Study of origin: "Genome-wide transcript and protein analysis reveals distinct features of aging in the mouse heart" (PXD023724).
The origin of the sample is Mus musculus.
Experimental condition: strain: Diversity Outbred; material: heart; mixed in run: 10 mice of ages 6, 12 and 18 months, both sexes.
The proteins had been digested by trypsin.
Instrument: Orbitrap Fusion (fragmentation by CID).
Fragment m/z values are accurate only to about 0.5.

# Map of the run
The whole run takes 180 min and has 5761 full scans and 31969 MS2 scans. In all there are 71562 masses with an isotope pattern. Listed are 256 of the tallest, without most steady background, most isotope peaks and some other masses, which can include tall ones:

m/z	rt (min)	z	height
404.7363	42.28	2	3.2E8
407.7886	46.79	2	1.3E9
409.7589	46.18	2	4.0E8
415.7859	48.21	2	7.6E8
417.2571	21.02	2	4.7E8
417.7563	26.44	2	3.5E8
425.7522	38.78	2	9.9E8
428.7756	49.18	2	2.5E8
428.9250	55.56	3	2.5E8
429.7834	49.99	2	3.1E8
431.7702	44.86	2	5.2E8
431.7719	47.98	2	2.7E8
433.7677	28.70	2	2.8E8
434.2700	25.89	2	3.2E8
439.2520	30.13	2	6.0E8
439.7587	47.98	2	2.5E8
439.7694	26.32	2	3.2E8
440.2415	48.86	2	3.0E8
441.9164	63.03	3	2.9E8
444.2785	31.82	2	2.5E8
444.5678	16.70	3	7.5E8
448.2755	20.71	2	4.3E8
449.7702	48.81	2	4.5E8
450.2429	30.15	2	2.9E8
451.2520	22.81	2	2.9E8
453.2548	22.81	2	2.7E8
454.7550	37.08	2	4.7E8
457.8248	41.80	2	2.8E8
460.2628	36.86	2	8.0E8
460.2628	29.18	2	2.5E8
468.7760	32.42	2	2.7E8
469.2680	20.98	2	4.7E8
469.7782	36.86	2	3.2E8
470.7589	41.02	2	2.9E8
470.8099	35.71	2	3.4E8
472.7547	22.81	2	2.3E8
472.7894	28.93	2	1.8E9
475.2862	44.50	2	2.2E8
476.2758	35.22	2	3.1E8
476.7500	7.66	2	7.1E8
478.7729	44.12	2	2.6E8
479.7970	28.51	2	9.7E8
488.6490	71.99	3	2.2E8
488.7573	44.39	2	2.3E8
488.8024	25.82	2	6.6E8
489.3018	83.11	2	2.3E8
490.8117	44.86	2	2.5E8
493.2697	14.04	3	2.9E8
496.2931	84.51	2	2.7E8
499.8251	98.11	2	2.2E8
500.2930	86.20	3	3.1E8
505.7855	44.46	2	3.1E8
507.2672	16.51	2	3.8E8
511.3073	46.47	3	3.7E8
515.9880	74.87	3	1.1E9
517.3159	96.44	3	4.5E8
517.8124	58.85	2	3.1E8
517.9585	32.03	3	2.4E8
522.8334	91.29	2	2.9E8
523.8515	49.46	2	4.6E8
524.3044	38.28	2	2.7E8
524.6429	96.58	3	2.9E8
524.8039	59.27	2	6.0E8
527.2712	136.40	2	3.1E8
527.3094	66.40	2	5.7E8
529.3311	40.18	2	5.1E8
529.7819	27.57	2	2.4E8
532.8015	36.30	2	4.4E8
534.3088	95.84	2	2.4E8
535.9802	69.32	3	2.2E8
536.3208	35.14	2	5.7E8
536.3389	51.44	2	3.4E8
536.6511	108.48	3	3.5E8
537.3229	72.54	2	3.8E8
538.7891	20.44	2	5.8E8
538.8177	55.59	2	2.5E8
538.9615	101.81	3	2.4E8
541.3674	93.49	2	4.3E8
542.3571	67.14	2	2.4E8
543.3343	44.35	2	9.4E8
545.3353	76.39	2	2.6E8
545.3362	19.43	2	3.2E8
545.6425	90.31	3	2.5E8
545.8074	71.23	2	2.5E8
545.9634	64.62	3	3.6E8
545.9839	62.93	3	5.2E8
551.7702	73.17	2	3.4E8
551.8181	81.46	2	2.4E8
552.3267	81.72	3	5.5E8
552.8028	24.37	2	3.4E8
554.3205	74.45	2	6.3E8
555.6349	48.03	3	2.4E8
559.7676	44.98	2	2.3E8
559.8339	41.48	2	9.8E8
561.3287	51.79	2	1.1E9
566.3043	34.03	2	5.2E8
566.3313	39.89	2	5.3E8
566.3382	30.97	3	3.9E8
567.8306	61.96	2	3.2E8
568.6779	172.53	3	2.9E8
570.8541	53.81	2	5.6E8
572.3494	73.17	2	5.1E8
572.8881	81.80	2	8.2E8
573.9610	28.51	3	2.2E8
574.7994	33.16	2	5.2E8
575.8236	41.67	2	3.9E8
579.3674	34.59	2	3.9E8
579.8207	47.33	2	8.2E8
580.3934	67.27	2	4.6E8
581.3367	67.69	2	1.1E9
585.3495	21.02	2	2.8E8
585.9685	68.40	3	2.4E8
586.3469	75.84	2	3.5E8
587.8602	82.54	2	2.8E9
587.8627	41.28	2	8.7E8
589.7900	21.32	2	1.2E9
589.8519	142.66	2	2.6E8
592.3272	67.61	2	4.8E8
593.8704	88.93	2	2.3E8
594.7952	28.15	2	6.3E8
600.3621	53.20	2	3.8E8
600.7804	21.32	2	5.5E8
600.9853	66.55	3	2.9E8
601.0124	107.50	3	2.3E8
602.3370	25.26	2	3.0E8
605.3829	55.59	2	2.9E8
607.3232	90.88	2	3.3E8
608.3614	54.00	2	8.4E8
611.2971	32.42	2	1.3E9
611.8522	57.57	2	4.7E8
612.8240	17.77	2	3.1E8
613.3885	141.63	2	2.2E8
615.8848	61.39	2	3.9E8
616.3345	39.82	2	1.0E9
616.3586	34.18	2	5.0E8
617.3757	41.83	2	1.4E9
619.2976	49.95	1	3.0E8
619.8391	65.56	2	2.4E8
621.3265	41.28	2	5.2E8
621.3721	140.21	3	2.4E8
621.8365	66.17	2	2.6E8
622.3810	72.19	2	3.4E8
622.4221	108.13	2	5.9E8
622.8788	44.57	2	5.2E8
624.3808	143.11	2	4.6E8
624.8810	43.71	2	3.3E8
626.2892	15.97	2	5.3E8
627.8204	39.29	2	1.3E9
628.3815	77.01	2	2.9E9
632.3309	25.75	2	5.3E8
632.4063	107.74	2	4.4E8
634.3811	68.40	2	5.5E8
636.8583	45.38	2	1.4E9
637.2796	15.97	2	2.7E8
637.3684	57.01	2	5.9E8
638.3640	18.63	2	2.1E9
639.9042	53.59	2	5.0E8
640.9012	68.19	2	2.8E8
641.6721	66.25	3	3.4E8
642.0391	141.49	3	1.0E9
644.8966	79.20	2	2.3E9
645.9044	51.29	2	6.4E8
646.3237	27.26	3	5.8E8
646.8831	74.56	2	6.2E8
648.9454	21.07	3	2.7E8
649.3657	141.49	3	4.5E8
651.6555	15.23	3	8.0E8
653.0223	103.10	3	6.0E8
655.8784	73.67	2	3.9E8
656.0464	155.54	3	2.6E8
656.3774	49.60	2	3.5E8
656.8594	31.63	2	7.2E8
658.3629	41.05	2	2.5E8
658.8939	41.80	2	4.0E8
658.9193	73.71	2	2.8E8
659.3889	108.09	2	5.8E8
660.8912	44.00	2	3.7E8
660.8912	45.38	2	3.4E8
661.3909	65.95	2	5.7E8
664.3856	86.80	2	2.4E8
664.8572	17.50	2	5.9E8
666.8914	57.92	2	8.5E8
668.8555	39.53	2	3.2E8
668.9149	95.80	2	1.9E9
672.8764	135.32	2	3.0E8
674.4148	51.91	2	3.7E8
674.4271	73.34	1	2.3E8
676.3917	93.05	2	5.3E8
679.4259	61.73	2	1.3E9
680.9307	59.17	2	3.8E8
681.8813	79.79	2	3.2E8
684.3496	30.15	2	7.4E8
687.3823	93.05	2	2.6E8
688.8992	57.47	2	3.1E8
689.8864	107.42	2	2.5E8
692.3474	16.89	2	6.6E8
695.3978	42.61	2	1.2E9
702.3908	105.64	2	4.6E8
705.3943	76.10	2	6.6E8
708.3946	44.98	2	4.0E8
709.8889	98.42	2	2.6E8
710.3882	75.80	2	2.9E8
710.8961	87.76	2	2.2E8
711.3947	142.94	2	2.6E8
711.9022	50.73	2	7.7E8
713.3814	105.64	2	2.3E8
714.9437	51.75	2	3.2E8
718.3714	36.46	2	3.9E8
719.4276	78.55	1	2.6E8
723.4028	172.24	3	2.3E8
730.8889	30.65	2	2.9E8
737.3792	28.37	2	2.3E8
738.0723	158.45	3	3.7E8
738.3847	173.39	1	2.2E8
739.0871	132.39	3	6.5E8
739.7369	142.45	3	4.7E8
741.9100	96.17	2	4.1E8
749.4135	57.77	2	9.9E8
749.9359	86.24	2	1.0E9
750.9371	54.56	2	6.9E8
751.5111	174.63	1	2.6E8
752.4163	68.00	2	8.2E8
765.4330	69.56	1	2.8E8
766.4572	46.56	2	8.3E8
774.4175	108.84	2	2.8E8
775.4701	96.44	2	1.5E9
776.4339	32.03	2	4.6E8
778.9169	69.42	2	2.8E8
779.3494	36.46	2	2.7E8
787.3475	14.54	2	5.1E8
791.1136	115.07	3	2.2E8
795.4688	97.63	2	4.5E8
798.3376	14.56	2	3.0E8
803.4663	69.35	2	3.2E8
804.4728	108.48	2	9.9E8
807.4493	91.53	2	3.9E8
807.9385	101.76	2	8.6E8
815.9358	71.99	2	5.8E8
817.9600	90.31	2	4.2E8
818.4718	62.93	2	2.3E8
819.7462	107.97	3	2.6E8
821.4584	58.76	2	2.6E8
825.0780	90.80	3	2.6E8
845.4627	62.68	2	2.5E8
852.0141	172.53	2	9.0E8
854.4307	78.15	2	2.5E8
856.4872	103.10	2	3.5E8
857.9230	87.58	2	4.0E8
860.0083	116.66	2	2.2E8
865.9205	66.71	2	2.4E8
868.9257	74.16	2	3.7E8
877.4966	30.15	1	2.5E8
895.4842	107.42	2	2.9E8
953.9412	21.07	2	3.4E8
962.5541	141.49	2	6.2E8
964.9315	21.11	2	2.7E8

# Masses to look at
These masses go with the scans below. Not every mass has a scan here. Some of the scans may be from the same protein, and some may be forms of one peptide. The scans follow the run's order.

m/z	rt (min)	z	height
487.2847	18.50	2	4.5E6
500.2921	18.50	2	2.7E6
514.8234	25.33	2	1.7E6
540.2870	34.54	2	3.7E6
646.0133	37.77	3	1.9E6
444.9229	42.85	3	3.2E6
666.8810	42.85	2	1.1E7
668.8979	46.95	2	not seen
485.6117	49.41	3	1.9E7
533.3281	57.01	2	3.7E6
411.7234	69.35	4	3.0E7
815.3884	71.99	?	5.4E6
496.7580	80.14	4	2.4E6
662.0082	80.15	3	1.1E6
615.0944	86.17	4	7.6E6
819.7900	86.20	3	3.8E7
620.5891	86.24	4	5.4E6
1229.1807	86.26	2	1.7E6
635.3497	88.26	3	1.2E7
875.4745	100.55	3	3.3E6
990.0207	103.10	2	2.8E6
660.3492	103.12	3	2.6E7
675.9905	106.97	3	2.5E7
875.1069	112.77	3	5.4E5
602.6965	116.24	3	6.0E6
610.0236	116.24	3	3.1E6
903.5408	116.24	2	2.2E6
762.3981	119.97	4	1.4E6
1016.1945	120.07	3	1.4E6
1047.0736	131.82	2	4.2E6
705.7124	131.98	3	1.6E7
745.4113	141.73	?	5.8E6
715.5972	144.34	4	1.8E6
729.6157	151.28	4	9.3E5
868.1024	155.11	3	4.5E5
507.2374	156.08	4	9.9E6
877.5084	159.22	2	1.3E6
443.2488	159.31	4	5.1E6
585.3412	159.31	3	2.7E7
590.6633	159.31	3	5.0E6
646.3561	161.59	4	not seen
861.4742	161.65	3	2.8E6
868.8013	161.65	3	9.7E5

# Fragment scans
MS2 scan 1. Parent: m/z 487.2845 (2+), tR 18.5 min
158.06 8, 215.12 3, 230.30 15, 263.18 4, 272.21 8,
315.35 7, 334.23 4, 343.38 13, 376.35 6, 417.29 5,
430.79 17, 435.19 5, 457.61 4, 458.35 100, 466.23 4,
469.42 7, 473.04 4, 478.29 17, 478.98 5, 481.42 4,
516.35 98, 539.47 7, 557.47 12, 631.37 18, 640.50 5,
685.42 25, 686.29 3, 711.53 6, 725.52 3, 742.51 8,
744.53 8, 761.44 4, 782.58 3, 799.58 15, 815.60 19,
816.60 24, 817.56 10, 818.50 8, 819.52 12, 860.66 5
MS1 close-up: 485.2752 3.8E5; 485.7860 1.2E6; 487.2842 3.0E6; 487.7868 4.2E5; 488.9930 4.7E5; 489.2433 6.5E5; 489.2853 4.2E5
Putative IDs:
1. (tmt)-IDVQGGR - high
Marked peaks:
b2 458.35
y5 516.35
b4 685.42
y6 631.37
precursor-H2O²⁺ 478.29
b6 799.58
b1 343.38
b3 557.47
y3-NH3 272.21
b5 742.51
b3-H2O 539.47
a1 315.35
y4 417.29
b5-NH3 725.52
b6-NH3 782.58
y2-NH3 215.12
b4 13C 686.29

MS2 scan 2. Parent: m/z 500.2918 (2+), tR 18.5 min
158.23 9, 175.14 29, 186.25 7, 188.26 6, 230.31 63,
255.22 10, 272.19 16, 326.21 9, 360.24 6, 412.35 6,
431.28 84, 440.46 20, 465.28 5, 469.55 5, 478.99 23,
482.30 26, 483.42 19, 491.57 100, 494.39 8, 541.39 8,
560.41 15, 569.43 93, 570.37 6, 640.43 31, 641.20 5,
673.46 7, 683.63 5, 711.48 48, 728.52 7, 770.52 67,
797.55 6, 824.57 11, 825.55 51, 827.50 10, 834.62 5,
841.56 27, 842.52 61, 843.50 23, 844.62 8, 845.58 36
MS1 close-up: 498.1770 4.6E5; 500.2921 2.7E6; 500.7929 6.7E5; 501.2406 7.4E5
Putative IDs:
1. (tmt)-PLEAANR - high
Marked peaks:
precursor-H2O²⁺ 491.57
b3 569.43
y4 431.28
b6 825.55
b5 711.48
b4 640.43
y1 175.14
b2 440.46
y2-NH3 272.19
y5 560.41
y1-NH3 158.23
a3 541.39
y6 673.46
a6 797.55
y3 360.24
a2 412.35
b3 13C 570.37

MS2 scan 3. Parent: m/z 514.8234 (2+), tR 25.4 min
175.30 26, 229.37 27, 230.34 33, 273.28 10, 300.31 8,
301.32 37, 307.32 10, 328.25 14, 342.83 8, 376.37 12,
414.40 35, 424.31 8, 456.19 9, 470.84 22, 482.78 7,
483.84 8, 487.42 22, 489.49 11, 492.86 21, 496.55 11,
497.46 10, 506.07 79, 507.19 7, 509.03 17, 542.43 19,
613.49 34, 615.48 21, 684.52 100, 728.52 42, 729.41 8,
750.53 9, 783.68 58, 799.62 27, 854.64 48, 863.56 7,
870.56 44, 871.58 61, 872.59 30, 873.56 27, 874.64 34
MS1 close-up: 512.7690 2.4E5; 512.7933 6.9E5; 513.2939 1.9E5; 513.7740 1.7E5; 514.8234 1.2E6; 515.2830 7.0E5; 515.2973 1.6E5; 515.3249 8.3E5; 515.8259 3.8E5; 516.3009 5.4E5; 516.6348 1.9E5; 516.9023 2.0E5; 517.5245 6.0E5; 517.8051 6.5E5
Putative IDs:
1. (tmt)-ALQAAVAR - high
Marked peaks:
b5 684.52
precursor-H2O²⁺ 506.07
b6 783.68
b7 854.64
y7 728.52
b1 301.32
b2 414.40
b4 613.49
y1 175.30
y5 487.42
y6 615.48
b3 542.43
y3-NH3 328.25
a1 273.28
y7 13C 729.41

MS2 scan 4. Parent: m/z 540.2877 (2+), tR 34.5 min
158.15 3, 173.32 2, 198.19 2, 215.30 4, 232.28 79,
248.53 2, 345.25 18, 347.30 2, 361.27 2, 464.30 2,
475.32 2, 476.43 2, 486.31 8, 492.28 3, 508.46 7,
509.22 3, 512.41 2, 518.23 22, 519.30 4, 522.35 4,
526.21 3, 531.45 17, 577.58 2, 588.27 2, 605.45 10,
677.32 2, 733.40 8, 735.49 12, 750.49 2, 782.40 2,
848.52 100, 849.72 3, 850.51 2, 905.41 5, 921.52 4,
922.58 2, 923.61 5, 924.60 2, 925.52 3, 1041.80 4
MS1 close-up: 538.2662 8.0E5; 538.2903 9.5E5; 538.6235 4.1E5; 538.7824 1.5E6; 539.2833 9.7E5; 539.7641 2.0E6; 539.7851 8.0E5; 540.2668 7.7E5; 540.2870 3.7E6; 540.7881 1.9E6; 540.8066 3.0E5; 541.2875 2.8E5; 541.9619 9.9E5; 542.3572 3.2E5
Putative IDs:
1. (tmt)-DFLQDGR - high
Marked peaks:
b5 848.52
y2 232.28
b1 345.25
precursor-H2O²⁺ 531.45
y6 735.49
b3 605.45
b4 733.40
b6 905.41
y2-NH3 215.30
b2 492.28
y1-NH3 158.15
y4 475.32
y3 347.30
a2 464.30

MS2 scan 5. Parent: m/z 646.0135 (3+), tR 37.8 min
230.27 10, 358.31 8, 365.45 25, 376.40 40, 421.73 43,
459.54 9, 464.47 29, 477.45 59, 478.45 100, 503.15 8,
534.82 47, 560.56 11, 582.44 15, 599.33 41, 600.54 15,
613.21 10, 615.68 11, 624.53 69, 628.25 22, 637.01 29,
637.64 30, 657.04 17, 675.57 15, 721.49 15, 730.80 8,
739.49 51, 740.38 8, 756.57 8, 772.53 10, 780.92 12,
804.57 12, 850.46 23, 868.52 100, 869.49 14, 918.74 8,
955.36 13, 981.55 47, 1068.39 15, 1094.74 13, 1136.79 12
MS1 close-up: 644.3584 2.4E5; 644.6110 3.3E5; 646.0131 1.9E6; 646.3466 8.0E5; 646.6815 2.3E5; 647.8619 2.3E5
Putative IDs:
1. (tmt)-QSHM(ox)LLIEDM(ox)TK(tmt) - high
Marked peaks:
y5 868.52
b6²⁺ 478.45
y3 624.53
y2 477.45
y4 739.49
b7²⁺ 534.82
y6 981.55
b5²⁺ 421.73
b8²⁺ 599.33
y1 376.40
b4²⁺ 365.45
y5-H2O 850.46
b9²⁺ 657.04
y4-H2O or b10-H2O²⁺ 721.49
b3 582.44
y5 13C 869.49
y7 1094.74
b11²⁺ or y11-H2O²⁺ 780.92
b1 358.31
y4 13C 740.38
b10²⁺ 730.80

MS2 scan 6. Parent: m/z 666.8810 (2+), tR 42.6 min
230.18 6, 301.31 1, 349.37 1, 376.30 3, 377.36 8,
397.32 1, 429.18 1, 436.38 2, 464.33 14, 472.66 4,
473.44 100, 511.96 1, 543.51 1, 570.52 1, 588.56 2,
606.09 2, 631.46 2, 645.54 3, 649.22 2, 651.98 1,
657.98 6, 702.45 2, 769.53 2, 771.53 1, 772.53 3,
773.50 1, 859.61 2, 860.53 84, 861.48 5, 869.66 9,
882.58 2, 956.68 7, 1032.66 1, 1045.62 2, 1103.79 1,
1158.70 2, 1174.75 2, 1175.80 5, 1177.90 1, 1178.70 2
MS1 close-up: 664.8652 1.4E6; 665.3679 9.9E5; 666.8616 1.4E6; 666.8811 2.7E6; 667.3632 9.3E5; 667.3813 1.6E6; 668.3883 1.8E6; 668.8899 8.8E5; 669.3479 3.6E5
Putative IDs:
1. (tmt)-FSPPSDPK(tmt) - high
Marked peaks:
y2 473.44
b6 860.53
b2 464.33
y6 869.66
b1 377.36
y7 956.68
precursor-H2O²⁺ 657.98
b6 13C 861.48
y1 376.30
y5 772.53
y5 13C 773.50

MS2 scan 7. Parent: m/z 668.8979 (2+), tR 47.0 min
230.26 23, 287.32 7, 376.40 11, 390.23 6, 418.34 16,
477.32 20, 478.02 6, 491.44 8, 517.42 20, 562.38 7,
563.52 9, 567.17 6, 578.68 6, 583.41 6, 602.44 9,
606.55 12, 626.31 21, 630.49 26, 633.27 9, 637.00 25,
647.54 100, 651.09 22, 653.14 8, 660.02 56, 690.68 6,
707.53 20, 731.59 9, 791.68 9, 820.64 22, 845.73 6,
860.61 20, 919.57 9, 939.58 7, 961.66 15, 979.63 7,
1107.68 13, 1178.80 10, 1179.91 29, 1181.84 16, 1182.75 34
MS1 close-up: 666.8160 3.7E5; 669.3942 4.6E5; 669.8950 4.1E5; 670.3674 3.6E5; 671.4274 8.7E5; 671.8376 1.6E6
Putative IDs:
1. (tmt)-GMVITETK(tmt) - high
Marked peaks:
precursor-H2O²⁺ 660.02
b4 630.49
y5 820.64
b6 860.61
b3 517.42
y2 477.32
y4 707.53
b2 418.34
b7 961.66
y3 606.55
y1 376.40
b5 731.59
y6 919.57
b1 287.32
a2 390.23

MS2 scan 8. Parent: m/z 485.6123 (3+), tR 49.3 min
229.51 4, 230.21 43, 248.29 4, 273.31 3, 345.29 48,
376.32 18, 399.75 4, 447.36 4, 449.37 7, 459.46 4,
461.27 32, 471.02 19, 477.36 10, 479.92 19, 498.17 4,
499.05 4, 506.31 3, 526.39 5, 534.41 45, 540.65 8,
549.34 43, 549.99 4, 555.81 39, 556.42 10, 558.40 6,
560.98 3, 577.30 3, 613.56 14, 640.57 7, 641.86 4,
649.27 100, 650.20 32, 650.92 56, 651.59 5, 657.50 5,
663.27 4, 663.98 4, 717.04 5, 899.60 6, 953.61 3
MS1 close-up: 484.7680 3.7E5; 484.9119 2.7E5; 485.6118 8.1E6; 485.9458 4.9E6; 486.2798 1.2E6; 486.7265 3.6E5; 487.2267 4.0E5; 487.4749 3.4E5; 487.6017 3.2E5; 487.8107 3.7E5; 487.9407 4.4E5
Putative IDs:
1. (tmt)-DVNVIEGTK(tmt) plus a sodium ion in place of a proton (+21.982 Da), site not determined - fairly high
Marked peaks:
b1 345.29
y3 534.41
y8²⁺ 555.81
b6²⁺ 461.27
precursor-H2O³⁺ 479.92
y1 376.32
y2 477.36
b8²⁺ 540.65
y6²⁺ 449.37
b3 558.40
b4 657.50
y5²⁺ 399.75
y2-H2O 459.46
y7²⁺ 506.31

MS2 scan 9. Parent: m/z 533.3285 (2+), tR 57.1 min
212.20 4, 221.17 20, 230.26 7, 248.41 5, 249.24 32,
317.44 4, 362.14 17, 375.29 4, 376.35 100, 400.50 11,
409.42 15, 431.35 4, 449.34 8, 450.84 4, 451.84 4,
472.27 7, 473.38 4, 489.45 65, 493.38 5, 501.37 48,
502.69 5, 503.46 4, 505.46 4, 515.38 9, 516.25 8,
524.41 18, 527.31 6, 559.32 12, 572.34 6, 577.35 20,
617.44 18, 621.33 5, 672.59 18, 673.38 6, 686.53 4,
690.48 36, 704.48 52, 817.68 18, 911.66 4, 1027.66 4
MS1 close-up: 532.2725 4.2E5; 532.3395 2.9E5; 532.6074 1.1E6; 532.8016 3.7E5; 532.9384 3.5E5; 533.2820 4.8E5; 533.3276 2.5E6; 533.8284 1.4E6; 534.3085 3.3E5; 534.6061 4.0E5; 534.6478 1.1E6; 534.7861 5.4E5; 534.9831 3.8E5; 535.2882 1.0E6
Putative IDs:
1. TFISQLK(tmt) - high
Marked peaks:
y1 376.35
y2 489.45
y4 704.48
b6 690.48
b2 249.24
a2 221.17
b5 577.35
precursor-H2O²⁺ 524.41
b6-H2O 672.59
y3 617.44
y5 817.68
b3 362.14
y5²⁺ 409.42
b5-H2O 559.32
y5-H2O²⁺ 400.50
b4 449.34
b4-H2O 431.35
y4-H2O 686.53

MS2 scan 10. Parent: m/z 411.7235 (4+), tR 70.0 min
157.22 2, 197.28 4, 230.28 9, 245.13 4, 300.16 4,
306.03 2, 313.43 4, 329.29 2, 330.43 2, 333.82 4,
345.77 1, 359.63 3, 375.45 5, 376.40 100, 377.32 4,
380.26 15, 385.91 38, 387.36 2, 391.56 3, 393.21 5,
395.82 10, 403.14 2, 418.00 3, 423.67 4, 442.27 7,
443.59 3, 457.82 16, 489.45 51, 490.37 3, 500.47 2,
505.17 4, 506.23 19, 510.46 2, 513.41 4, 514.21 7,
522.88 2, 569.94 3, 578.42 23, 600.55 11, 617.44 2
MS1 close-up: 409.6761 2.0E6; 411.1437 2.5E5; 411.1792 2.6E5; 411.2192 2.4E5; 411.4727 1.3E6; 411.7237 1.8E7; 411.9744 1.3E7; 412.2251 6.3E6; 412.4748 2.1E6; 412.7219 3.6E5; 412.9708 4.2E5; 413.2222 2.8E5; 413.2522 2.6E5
Putative IDs:
1. (tmt)-M(ox)EIQEIQLK(tmt) with a calcium ion in place of two protons (+37.947 Da); the site is not settled - low
2. (tmt)-M(ox)ELQEIQLK(tmt) plus a calcium ion in place of two protons (+37.947 Da), site not determined - very low
Marked peaks, taking the likeliest candidate:
y1 376.40
y2 489.45
b7²⁺ 578.42
b2 506.23
b5²⁺ 457.82
y3-NH3 600.55
y6²⁺ 513.41
y2 13C 490.37

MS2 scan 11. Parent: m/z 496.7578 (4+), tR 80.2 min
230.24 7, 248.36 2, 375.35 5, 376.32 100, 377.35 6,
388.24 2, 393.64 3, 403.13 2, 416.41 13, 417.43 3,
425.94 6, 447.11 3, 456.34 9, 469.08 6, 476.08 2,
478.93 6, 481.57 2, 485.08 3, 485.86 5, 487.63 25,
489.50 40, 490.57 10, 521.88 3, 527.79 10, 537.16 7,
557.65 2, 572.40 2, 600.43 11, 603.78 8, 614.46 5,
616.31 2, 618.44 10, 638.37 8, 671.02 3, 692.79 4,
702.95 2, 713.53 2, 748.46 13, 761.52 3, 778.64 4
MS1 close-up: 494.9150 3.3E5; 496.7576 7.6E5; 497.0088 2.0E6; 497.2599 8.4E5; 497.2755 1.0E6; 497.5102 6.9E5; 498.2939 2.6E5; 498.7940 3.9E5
Putative IDs:
1. (tmt)-GEALLQTPEC(cam)EIK(tmt), carrying a calcium ion in place of two protons (+37.947 Da) at an undetermined site - fairly high
Marked peaks:
y1 376.32
y2 489.50
b3 487.63
b2 416.41
b11²⁺ 748.46
b4 600.43
y2 13C 490.57
y3 618.44
b9²⁺ 603.78
y1 13C 377.35
y4 778.64
b2 13C 417.43
y6²⁺ 521.88
y4-NH3 761.52
b5 713.53

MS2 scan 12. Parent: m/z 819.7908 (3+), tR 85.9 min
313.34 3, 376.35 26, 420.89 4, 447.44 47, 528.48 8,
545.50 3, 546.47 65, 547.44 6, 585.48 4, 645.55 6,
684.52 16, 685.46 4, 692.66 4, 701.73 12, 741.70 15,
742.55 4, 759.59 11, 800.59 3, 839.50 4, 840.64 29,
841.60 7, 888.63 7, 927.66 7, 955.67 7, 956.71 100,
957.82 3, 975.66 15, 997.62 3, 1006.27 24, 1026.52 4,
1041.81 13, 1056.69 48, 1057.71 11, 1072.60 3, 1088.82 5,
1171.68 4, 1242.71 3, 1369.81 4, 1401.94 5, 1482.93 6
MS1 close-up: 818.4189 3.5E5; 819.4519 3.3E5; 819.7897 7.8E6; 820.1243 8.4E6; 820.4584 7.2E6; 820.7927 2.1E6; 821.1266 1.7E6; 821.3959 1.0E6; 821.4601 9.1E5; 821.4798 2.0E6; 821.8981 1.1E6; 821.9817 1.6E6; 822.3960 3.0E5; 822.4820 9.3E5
Putative IDs:
1. (tmt)-AVNAVGVSEPSEISENVVAK(tmt) - high
Marked peaks:
b17²⁺ 956.71
y3 546.47
b9 1056.69
y2 447.44
b7 840.64
y1 376.35
b18²⁺ 1006.27
b5 684.52
y7 975.66
b19²⁺ 1041.81
y11²⁺ 701.73
b9 13C 1057.71
y5 759.59
y3-H2O 528.48
y6 888.63
b7 13C 841.60
b8 927.66
b13 1482.93
y4 645.55
y3 13C 547.44
y11 1401.94
y8 1088.82
b12 1369.81
b4 585.48
y11-H2O²⁺ 692.66
b7²⁺ 420.89
y13-H2O²⁺ 800.59

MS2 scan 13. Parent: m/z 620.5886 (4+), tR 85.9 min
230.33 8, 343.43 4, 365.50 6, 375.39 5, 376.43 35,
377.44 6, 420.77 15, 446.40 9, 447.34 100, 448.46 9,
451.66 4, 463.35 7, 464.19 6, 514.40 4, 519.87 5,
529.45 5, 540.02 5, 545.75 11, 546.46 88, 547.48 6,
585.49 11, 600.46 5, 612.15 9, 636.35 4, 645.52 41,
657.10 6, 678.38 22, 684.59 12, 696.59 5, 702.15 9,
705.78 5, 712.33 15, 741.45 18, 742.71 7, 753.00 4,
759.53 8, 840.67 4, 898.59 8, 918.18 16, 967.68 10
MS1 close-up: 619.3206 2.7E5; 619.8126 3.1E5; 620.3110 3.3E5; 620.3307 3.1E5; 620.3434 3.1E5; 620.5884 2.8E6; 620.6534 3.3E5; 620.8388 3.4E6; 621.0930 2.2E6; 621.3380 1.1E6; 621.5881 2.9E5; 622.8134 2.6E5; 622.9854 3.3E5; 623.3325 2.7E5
Against scan 12, the neutral mass is about 21.97 Da heavier. Shared peaks include that scan's b5, b7, b7²⁺, y1, y2, y3, y4 and y5. Moved by the same mass, divided by the ion's charge: scan 12's b17²⁺ to 967.68.
Putative IDs:
1. (tmt)-AVNAVGVSEPSEISENVVAK(tmt) plus a sodium ion in place of a proton (+21.982 Da), site not determined - fairly high
Marked peaks:
y2 447.34
y3 546.46
y4 645.52
y1 376.43
b6 741.45
b16²⁺ 918.18
b7²⁺ 420.77
b5 684.59
b4 585.49
b17²⁺ 967.68
y2 13C 448.46
y15²⁺ 898.59
y5 759.53
y3 13C 547.48
y1 13C 377.44
b12²⁺ 696.59
y3-NH3 529.45
b13²⁺ 753.00
b7 840.67
b3 514.40

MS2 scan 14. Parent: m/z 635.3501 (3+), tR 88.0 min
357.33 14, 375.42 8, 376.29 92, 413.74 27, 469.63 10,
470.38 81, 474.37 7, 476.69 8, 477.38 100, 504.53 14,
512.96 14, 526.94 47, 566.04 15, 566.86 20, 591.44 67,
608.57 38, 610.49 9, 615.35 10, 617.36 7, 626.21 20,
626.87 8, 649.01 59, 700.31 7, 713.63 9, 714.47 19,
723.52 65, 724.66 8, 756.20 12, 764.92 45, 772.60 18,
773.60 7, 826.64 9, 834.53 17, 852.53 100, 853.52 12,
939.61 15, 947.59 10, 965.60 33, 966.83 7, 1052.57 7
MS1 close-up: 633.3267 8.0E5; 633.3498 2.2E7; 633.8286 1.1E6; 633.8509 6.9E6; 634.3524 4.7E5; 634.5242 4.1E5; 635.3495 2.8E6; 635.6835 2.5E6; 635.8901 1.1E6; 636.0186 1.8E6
Relative to scan 5, the neutral mass is about 31.99 Da lighter. Shared peaks include that scan's y1 and y2. Shifted by that mass, divided by the ion's charge: scan 5's b10²⁺ to 714.47.
Putative IDs:
1. (tmt)-QSHMLLIEDMTK(tmt) - high
Marked peaks:
y5 852.53
y2 477.38
y1 376.29
b6²⁺ 470.38
b8²⁺ 591.44
y4 723.52
b9²⁺ 649.01
b7²⁺ 526.94
b11²⁺ 764.92
y3 608.57
y6 965.60
b5²⁺ 413.74
b10²⁺ 714.47
y5-H2O 834.53
b6 939.61
b4²⁺ 357.33
y5 13C 853.52
b11-H2O²⁺ 756.20
y6-H2O 947.59
b5 826.64
y4 13C 724.66
y6-H2O²⁺ 474.37
b7 1052.57

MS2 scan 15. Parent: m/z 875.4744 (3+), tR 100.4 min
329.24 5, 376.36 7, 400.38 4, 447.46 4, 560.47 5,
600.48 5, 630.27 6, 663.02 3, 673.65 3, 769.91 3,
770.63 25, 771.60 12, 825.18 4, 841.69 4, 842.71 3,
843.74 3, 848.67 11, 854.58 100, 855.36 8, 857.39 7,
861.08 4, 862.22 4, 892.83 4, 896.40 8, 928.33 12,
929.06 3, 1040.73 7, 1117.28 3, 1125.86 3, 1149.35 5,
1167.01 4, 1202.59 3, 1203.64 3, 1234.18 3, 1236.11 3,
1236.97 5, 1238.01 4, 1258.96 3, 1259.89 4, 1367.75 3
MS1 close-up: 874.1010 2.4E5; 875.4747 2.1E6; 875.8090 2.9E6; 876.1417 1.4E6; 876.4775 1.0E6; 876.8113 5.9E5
Putative IDs: unknown

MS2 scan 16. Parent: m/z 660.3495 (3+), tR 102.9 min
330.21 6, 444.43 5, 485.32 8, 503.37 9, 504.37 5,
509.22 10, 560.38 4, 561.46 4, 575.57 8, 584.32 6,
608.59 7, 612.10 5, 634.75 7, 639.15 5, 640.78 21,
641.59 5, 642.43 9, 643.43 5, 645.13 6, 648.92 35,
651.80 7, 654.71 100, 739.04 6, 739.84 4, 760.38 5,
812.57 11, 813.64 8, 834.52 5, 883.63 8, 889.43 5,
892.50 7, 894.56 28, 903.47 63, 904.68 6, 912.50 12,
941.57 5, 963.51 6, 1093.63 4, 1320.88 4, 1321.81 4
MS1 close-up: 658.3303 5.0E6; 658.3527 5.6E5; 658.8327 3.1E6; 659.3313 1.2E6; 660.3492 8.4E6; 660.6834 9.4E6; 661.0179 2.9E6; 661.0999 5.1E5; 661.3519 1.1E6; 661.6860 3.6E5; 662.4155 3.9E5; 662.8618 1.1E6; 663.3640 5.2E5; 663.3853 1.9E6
Putative IDs:
1. (tmt)-IQLVEEELDRAQER plus a sodium ion in place of a proton (+21.982 Da), site not determined - fairly high
Marked peaks:
precursor-H2O³⁺ 654.71
y10²⁺ 648.92
b5 812.57
y5-NH3 642.43
y4 503.37
y9-H2O²⁺ 575.57
y4-H2O 485.32
y5²⁺ 330.21
b10²⁺ 739.04
y7²⁺ 444.43
b6 941.57
b9 1320.88

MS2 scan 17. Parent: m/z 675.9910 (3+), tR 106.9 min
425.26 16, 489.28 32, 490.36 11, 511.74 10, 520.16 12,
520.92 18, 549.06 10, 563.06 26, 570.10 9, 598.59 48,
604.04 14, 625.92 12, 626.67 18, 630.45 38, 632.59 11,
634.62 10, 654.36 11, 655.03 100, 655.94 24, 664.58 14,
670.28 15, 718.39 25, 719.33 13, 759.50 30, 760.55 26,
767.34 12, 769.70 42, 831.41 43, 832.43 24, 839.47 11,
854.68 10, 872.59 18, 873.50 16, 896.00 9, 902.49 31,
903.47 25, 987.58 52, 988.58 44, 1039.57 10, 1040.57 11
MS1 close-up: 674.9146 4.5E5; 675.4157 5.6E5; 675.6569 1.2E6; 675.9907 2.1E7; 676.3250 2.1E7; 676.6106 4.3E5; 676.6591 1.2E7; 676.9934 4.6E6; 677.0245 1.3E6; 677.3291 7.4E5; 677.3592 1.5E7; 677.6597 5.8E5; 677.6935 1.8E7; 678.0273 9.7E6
Putative IDs: unidentified

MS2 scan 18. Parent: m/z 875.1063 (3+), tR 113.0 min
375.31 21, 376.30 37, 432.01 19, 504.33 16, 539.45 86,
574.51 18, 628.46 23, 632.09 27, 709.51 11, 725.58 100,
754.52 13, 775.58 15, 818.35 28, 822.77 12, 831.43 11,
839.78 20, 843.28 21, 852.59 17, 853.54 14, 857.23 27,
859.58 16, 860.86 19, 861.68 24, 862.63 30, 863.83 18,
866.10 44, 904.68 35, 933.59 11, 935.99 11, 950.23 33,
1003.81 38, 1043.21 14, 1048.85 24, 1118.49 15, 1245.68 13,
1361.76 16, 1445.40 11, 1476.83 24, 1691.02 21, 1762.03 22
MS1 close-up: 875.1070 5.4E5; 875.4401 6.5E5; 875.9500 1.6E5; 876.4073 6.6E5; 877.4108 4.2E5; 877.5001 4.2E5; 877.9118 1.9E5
Putative IDs:
1. (tmt)-AVVEFEVNEDDVDAHWYK(tmt) - high
Marked peaks:
y3 725.58
y2 539.45
b7 1003.81
y1 376.30
b6 904.68
b15²⁺ 950.23
y4 862.63
y8²⁺ 632.09
y6 1048.85
b11 1476.83
b4 628.46
b14 1762.03
b13 1691.02
y12²⁺ 860.86
y4²⁺ 432.01
y4 13C 863.83
b10 1361.76
b5 775.58
b16²⁺ 1043.21
y8-NH3 1245.68
y5 933.59

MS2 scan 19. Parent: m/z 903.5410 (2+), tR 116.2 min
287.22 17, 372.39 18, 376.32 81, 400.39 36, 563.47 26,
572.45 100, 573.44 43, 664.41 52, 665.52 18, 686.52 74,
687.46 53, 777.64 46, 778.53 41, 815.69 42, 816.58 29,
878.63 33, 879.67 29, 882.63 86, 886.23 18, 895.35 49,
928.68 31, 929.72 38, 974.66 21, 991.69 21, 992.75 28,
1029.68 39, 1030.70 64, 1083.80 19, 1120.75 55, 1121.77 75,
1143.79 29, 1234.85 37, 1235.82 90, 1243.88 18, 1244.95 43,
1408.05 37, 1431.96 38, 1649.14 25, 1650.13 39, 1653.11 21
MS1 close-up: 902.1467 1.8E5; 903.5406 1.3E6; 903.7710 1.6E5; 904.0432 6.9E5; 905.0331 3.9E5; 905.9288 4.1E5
Putative IDs:
1. (tmt)-GIYTLTLENPVK(tmt) - high
Marked peaks:
y3 572.45
y1 376.32
y4 686.52
b8 1120.75
b4 664.41
b5 777.64
y3 13C 573.44
y5 815.69
y7 1029.68
b9 1234.85
b2 400.39
b6 878.63
y6 928.68
b3 563.47
b7 991.69
b7-NH3 974.66
b4 13C 665.52
y9 1243.88
a2 372.39
b1 287.22

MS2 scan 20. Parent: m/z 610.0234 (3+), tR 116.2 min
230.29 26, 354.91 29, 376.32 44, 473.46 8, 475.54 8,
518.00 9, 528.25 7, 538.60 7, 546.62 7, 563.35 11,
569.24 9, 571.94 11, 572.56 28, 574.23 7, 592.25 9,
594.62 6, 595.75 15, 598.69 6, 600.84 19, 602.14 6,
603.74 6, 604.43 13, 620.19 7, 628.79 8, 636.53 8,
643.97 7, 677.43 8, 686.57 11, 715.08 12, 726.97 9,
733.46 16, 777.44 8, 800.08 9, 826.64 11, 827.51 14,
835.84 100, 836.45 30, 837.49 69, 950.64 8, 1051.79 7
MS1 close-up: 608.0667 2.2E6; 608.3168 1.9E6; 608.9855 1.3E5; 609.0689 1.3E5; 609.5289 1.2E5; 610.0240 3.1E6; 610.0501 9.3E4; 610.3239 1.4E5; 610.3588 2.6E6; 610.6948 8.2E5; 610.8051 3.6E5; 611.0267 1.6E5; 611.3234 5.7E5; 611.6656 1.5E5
Against scan 19, this peptide measures about 21.98 Da heavier. The peaks in common include that scan's b3, b5, y1, y3 and y4. Moved by the same mass: scan 19's y5 to 837.49, y6 to 950.64, y7 to 1051.79.
Putative IDs:
1. (tmt)-GIYTLTLENPVK(tmt) + a sodium ion in place of a proton (+21.982 Da) (site open) - fairly high
Marked peaks:
y5 837.49
y1 376.32
y3 572.56
precursor-H2O³⁺ 604.43
y10²⁺ 715.08
b3 563.35
y4 686.57
b8²⁺ 571.94
b11²⁺ 726.97
y2 475.54
b9²⁺ 628.79
b10²⁺ 677.43
a4 636.53
b5 777.44
y6 950.64
y7 1051.79

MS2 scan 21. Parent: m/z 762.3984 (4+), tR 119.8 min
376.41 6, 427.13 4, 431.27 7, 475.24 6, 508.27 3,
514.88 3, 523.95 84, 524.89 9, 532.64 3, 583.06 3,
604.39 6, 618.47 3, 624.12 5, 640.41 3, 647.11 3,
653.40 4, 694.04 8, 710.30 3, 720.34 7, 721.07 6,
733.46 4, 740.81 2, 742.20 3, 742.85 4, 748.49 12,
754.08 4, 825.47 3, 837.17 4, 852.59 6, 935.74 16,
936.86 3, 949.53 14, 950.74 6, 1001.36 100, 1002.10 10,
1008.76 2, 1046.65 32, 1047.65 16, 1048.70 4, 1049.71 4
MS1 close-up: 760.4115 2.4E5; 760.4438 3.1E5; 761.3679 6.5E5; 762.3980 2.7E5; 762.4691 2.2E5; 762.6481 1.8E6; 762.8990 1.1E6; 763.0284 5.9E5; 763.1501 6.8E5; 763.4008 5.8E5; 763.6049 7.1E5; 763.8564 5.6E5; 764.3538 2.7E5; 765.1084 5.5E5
Putative IDs:
1. (tmt)-VRAEPTPSPQFPFADMPPPDTYK(tmt) - fairly high
Marked peaks:
b16²⁺ 1001.36
y7²⁺ 523.95
y7 1046.65
b15²⁺ 935.74
y7 13C 1047.65
y6 949.53
y1 376.41
y5 852.59
y3 640.41

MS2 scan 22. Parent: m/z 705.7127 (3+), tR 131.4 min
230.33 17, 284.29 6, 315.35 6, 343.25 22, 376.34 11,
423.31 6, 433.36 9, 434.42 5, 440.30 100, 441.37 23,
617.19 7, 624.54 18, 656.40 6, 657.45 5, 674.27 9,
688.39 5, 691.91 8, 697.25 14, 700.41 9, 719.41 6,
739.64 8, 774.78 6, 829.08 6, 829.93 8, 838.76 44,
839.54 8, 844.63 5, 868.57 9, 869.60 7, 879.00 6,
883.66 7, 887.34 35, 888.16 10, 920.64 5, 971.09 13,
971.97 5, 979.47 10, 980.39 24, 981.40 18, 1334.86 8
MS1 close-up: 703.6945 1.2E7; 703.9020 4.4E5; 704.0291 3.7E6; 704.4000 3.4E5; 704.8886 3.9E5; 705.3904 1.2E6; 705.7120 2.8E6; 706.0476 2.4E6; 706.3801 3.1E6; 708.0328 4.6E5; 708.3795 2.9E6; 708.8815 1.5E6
Putative IDs:
1. (tmt)-LPNANETLELLSEPPAR + a sodium ion in place of a proton (+21.982 Da) (site open) - low
Marked peaks:
y4 or b2 440.30
b13²⁺ or y15²⁺ 838.76
b14²⁺ or y16²⁺ 887.34
y3 or b1 343.25
y11²⁺ 624.54
b16²⁺ 971.09
b6 868.57
b10²⁺ 674.27
b5 739.64
a1 315.35
y6 656.40

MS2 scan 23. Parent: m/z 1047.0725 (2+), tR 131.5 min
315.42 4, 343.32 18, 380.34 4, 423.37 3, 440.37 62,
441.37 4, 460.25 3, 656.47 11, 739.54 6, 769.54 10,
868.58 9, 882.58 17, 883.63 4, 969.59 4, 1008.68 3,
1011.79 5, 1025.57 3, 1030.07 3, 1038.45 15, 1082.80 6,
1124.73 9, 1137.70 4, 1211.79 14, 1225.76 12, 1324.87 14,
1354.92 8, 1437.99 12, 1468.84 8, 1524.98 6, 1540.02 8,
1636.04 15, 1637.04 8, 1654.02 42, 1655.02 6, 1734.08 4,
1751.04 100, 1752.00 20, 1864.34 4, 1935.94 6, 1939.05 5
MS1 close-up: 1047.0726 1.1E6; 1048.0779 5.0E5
Putative IDs:
1. (tmt)-LPNANETLELLSEPPAR - high
Marked peaks:
y16 1751.04
y4 440.37
y15 or b13 1654.02
y16 13C 1752.00
y3 or b1 343.32
y8 882.58
b13-H2O 1636.04
precursor-H2O²⁺ 1038.45
b10 1324.87
b9 1211.79
y11 1225.76
b11 1437.99
y6 656.47
y7 769.54
b6 868.58
y10 1124.73
y14 1540.02
y12 1354.92
y13 1468.84
b5 739.54
b12 1524.98
b8 1082.80
y9 1011.79
b7 969.59
a1 315.42
y4 13C 441.37
y8 13C 883.63

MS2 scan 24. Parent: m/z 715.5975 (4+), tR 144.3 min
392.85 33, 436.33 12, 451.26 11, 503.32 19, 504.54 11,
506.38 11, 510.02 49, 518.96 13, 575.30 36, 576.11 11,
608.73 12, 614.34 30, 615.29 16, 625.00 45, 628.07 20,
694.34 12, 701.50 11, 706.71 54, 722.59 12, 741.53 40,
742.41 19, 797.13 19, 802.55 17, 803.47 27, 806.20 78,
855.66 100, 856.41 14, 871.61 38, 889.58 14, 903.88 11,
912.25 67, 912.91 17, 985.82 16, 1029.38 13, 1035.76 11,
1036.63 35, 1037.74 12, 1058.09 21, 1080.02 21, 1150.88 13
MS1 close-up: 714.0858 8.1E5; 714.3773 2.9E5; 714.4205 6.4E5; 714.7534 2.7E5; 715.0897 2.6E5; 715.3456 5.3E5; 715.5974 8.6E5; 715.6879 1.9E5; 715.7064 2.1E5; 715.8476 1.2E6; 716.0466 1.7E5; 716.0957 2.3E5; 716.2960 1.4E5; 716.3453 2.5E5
Putative IDs:
1. (tmt)-LC(cam)PTTSFLVENLDEHQMYEFR as its M+1 isotope - medium
2. (tmt)-LC(cam)PTTSFLVEN(deam)LDEHQMYEFR - very low
Marked peaks, taking the likeliest candidate:
y13²⁺ 855.66
y12²⁺ 806.20
y14²⁺ 912.25
b9²⁺ 625.00
y11²⁺ 741.53
b6-H2O 871.61
b7 1036.63
y4 614.34
y9²⁺ 628.07
b2 503.32
y12-H2O²⁺ 797.13
b5 802.55
y15²⁺ 985.82
y4 13C 615.29
b6 889.58
y16²⁺ 1029.38
b7²⁺ 518.96
b7 13C 1037.74
b4 701.50
y3 451.26

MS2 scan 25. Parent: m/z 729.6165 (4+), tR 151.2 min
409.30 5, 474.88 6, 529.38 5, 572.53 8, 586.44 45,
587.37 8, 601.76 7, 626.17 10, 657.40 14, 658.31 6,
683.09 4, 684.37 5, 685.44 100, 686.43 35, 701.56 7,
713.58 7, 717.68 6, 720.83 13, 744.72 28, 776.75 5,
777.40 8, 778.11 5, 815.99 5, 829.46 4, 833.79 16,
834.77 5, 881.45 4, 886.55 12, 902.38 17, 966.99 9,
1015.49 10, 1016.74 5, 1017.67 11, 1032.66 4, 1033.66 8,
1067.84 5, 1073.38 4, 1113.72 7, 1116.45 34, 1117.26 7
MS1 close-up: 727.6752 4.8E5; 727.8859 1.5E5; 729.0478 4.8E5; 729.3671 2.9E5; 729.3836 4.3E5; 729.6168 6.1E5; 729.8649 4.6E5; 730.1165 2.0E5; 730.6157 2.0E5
Putative IDs:
1. (tmt)-VAEGVPTTEHLLTGLMEGQEYSFR, carrying a sodium ion in place of a proton (+21.982 Da) at an undetermined site - fairly high
Marked peaks:
b5 685.44
b4 586.44
b5 13C 686.43
y19²⁺ 1116.45
y19³⁺ 744.72
y15²⁺ 902.38
y14²⁺ 833.79
a5 657.40
y7 886.55
b10²⁺ 626.17
b17²⁺ 1015.49
b4 13C 587.37
y4 572.53
b9 1113.72
y5 701.56
y5-NH3 684.37
b3 529.38
y18²⁺ 1067.84
y3 409.30
y6 829.46

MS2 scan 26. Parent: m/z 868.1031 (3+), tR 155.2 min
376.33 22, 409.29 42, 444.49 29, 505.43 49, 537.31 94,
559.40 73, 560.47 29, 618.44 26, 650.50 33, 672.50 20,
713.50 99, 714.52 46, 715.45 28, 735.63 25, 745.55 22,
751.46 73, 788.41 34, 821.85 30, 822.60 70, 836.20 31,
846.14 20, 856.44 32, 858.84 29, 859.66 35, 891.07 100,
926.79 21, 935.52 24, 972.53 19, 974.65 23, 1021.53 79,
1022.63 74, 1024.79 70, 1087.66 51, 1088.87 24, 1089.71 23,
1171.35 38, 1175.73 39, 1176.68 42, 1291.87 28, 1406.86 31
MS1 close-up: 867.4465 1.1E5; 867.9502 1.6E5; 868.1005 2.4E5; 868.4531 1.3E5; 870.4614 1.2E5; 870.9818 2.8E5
Putative IDs:
1. (tmt)-ESDNIWISYSENIATLQFSR - high
Marked peaks:
b13²⁺ 891.07
y4 537.31
y17²⁺ 1021.53
y6 751.46
y7 822.60
b16-H2O²⁺ 1024.79
b7 1087.66
y3 409.29
b18²⁺ 1171.35
b5 788.41
y5 650.50
y8 935.52
b6 974.65
y6²⁺ 376.33
b14²⁺ 926.79

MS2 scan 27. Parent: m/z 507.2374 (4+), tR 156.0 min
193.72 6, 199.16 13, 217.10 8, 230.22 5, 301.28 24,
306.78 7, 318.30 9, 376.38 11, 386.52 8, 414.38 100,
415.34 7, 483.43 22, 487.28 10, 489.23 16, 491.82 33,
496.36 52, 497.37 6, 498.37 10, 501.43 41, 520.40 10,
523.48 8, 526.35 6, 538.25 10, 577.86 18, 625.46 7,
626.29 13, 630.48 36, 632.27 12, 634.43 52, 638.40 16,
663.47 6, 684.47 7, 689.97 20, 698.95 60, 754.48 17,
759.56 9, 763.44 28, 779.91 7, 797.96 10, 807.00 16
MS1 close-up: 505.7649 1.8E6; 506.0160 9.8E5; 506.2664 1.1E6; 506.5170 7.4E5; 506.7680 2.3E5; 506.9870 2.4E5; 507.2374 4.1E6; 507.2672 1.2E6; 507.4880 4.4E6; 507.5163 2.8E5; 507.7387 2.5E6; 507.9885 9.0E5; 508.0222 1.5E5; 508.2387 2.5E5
Putative IDs:
1. (tmt)-AISEELDHALNDMTSI + a calcium ion in place of two protons (+37.947 Da) (site open) - low
Marked peaks:
b2 414.38
y12²⁺ 698.95
y11²⁺ 634.43
b3 501.43
b4 630.48
y13²⁺ 763.44
b1 301.28
b3-H2O 483.43
y12-H2O²⁺ 689.97
y10²⁺ 577.86
y13-H2O²⁺ 754.48
y14²⁺ 807.00
y14-H2O²⁺ 797.96
y9²⁺ 520.40
b5 759.56
a2 386.52
b2 13C 415.34
y11-H2O²⁺ 625.46

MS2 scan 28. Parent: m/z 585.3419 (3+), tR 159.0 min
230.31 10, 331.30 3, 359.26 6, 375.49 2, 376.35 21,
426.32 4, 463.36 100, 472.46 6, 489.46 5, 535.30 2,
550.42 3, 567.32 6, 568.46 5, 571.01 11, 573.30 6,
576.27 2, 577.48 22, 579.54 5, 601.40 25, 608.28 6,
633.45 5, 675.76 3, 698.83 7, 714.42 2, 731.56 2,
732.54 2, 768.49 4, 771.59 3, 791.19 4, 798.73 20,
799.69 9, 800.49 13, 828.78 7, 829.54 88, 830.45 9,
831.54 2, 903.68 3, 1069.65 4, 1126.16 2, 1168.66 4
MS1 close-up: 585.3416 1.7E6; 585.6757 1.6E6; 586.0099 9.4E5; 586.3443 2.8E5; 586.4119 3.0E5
Putative IDs:
1. (tmt)-EIELDFAVPLK(tmt) + a sodium ion in place of a proton (+21.982 Da) (site open) - fairly high
Marked peaks:
b3 601.40
y8²⁺ 577.48
y1 376.35
a3 573.30
y2 489.46
precursor-H2O³⁺ 579.54
b8 1168.66
b5²⁺ 426.32
b7 1069.65
y6 903.68
a1 331.30
b7²⁺ 535.30
b4 714.42

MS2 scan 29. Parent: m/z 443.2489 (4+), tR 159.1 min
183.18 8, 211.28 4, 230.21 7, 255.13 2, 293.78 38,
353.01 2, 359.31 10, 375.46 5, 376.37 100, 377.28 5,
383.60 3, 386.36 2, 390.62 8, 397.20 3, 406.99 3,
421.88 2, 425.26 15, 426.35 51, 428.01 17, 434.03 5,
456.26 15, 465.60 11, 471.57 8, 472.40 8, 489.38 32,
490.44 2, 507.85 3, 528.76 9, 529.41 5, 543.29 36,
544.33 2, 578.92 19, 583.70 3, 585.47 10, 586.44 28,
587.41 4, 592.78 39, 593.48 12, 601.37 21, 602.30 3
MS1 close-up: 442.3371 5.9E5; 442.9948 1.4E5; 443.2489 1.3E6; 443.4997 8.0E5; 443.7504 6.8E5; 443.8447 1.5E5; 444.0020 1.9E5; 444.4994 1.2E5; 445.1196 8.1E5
Relative to scan 28, this peptide measures about 15.96 Da heavier. Shared peaks include scan 28's b3, y1 and y2. Moved by the same mass, divided by the ion's charge: that scan's b7²⁺ to 543.29, y8²⁺ to 585.47.
Putative IDs:
1. (tmt)-EIELDFAVPLK(tmt), carrying a calcium ion in place of two protons (+37.947 Da) at an undetermined site - fairly high
Marked peaks:
y1 376.37
b8²⁺ 592.78
y3²⁺ 293.78
b7²⁺ 543.29
y2 489.38
y3 586.44
b3 601.37
b5-H2O²⁺ 425.26
y8²⁺ 585.47
b1 359.31
y7²⁺ 528.76
y1 13C 377.28
y3 13C 587.41
b6²⁺ 507.85
b3 13C 602.30
y2 13C 490.44

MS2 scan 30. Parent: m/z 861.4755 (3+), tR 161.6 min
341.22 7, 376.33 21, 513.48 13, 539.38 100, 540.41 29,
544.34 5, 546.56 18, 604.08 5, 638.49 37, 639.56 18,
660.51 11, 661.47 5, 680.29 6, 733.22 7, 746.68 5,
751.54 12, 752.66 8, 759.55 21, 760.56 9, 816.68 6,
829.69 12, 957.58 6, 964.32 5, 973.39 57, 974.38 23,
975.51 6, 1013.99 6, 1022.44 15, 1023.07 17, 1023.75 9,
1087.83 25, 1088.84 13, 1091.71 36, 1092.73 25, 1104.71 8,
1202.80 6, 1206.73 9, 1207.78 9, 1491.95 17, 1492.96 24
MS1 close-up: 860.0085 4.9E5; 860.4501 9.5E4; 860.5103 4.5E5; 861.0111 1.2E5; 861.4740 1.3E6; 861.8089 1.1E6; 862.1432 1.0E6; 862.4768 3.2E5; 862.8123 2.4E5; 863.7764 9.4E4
Putative IDs:
1. (tmt)-GLLFVTNIDSSDPDQLVYK(tmt) - high
Marked peaks:
y2 539.38
b16²⁺ 973.39
y3 638.49
y7 1091.71
y2 13C 540.41
y7 13C 1092.73
b8 1087.83
b5 759.55
y1 376.33
y3 13C 639.56
y7²⁺ 546.56
b12 1491.95
b17²⁺ 1022.44
b8 13C 1088.84
b3 513.48
y4 751.54
b4 660.51
y8 1206.73
b5 13C 760.56
y8 13C 1207.78
b7-NH3 957.58
b9 1202.80
y8²⁺ 604.08
b16-H2O²⁺ 964.32
b8²⁺ 544.34
b4 13C 661.47
b12²⁺ 746.68

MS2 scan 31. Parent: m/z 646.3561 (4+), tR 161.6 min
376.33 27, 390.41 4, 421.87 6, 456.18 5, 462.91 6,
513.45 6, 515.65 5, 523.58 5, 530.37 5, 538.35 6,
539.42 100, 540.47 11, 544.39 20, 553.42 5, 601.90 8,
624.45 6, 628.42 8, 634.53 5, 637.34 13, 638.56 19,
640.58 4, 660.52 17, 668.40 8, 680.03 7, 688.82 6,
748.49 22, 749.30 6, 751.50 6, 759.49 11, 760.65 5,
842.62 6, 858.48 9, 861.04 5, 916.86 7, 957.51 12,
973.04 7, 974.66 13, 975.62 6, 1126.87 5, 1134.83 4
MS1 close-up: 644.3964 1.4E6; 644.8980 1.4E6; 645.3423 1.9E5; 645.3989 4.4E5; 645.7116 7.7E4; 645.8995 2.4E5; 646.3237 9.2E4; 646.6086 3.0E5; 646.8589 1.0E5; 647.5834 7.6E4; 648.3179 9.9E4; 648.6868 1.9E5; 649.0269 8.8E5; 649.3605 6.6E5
Same neutral mass as scan 30, at another charge and at about the same time. Shared peaks include that scan's b4, b5, b8²⁺, b16²⁺, y1, y2, y3 and y4.
Putative IDs:
1. (tmt)-GLLFVTNIDSSDPDQLVYK(tmt) - high
Marked peaks:
y2 539.42
y1 376.33
y11²⁺ 748.49
b8²⁺ 544.39
y3 638.56
b4 660.52
b7 974.66
b5 759.49
y2 13C 540.47
b9²⁺ 601.90
b16²⁺ 973.04
b11-H2O²⁺ 680.03
y4 751.50
b3 513.45
b7 13C 975.62
b6-H2O 842.62
b5 13C 760.65

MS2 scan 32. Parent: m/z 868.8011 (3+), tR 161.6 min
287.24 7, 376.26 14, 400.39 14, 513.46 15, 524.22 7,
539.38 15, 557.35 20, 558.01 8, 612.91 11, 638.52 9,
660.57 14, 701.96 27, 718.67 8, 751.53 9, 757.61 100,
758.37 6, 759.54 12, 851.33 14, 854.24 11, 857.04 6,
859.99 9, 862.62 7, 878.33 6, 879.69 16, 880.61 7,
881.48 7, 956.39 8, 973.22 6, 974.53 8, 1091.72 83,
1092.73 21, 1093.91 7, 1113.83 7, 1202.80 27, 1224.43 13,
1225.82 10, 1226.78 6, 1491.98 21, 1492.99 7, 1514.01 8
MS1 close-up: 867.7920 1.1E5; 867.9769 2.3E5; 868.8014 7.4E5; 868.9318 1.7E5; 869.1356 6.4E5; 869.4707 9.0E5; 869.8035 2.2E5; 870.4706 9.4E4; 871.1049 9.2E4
Putative IDs: unassigned

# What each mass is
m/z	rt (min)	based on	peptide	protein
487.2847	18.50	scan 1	(tmt)-IDVQGGR	Ttn
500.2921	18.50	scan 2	(tmt)-PLEAANR	Ttn
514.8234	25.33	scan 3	(tmt)-ALQAAVAR	Ttn
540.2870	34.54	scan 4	(tmt)-DFLQDGR	Ttn
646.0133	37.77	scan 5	(tmt)-QSHM(ox)LLIEDM(ox)TK(tmt)	Ttn
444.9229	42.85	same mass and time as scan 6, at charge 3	(tmt)-FSPPSDPK(tmt)	Ttn
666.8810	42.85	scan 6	(tmt)-FSPPSDPK(tmt)	Ttn
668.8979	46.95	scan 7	(tmt)-GMVITETK(tmt)	Golga4
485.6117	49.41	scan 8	(tmt)-DVNVIEGTK(tmt) with a sodium ion in place of a proton (+21.982 Da) (unlocalised)	Ttn
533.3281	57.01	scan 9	TFISQLK(tmt)	a variant or close relative of Ttn
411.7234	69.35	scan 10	(tmt)-M(ox)EIQEIQLK(tmt) with a calcium ion in place of two protons (+37.947 Da); the site is not settled (I or L uncertain)	Tpm1 (or a close relative)
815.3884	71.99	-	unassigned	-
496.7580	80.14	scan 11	(tmt)-GEALLQTPEC(cam)EIK(tmt), carrying a calcium ion in place of two protons (+37.947 Da) at an undetermined site	Ttn
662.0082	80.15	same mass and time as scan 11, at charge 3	(tmt)-GEALLQTPEC(cam)EIK(tmt) with a calcium ion in place of two protons (+37.947 Da); the site is not settled	Ttn
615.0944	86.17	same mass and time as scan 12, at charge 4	(tmt)-AVNAVGVSEPSEISENVVAK(tmt)	Ttn
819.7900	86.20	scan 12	(tmt)-AVNAVGVSEPSEISENVVAK(tmt)	Ttn
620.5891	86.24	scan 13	(tmt)-AVNAVGVSEPSEISENVVAK(tmt) + a sodium ion in place of a proton (+21.982 Da) (site open)	Ttn
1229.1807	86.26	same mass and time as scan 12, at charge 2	(tmt)-AVNAVGVSEPSEISENVVAK(tmt)	Ttn
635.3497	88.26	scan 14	(tmt)-QSHMLLIEDMTK(tmt)	Ttn
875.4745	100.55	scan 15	unassigned	-
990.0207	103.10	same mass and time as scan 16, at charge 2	(tmt)-IQLVEEELDRAQER with a sodium ion in place of a proton (+21.982 Da); the site is not settled	Tpm1 (or a close relative)
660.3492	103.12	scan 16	(tmt)-IQLVEEELDRAQER and a sodium ion in place of a proton (+21.982 Da), position not fixed by the fragments	Tpm1 (or a close relative)
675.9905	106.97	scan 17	unassigned	-
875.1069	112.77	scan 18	(tmt)-AVVEFEVNEDDVDAHWYK(tmt)	Ttn
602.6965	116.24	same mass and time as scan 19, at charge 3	(tmt)-GIYTLTLENPVK(tmt)	Ttn
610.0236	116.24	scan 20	(tmt)-GIYTLTLENPVK(tmt) plus a sodium ion in place of a proton (+21.982 Da), site not determined	Ttn
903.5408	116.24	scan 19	(tmt)-GIYTLTLENPVK(tmt)	Ttn
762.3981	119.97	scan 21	(tmt)-VRAEPTPSPQFPFADMPPPDTYK(tmt)	Ttn
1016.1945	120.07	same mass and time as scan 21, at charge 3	(tmt)-VRAEPTPSPQFPFADMPPPDTYK(tmt)	Ttn
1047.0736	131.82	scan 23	(tmt)-LPNANETLELLSEPPAR	Ttn
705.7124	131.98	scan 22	(tmt)-LPNANETLELLSEPPAR with a sodium ion in place of a proton (+21.982 Da); the site is not settled (only a guess)	Ttn, if the peptide is right
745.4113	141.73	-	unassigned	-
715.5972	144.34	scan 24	(tmt)-LC(cam)PTTSFLVENLDEHQMYEFR as its M+1 isotope (uncertain)	Ttn
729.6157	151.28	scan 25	(tmt)-VAEGVPTTEHLLTGLMEGQEYSFR, carrying a sodium ion in place of a proton (+21.982 Da) at an undetermined site	Ttn
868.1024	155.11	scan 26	(tmt)-ESDNIWISYSENIATLQFSR	Ttn
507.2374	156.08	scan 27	(tmt)-AISEELDHALNDMTSI and a calcium ion in place of two protons (+37.947 Da), position not fixed by the fragments (only a guess)	Tpm1, if the peptide is right
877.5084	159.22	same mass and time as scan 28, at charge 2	(tmt)-EIELDFAVPLK(tmt) with a sodium ion in place of a proton (+21.982 Da) (unlocalised)	Ttn
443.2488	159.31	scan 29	(tmt)-EIELDFAVPLK(tmt) and a calcium ion in place of two protons (+37.947 Da), position not fixed by the fragments	Ttn
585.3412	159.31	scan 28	(tmt)-EIELDFAVPLK(tmt) plus a sodium ion in place of a proton (+21.982 Da), site not determined	Ttn
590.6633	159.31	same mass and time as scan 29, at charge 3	(tmt)-EIELDFAVPLK(tmt) plus a calcium ion in place of two protons (+37.947 Da), site not determined	Ttn
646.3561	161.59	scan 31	(tmt)-GLLFVTNIDSSDPDQLVYK(tmt)	Itga7
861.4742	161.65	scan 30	(tmt)-GLLFVTNIDSSDPDQLVYK(tmt)	Itga7
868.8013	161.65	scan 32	unassigned	-

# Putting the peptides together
- Scans 1, 2, 3, 4, 5, 6, 8, 9, 11, 12, 13, 14, 18, 19, 20, 21, 23, 24, 25, 26, 28 and 29: 18 peptides of Titin (Ttn, A2ASS6) or of its close relatives. Scan 22 may belong here too.
- Scans 10 and 16: 2 peptides of Tropomyosin alpha-1 chain (Tpm1, P58771). These scans cover residues 92-105 and 141-149 of its 284 residues. Each could also come from a close relative. Scan 27 may belong here too.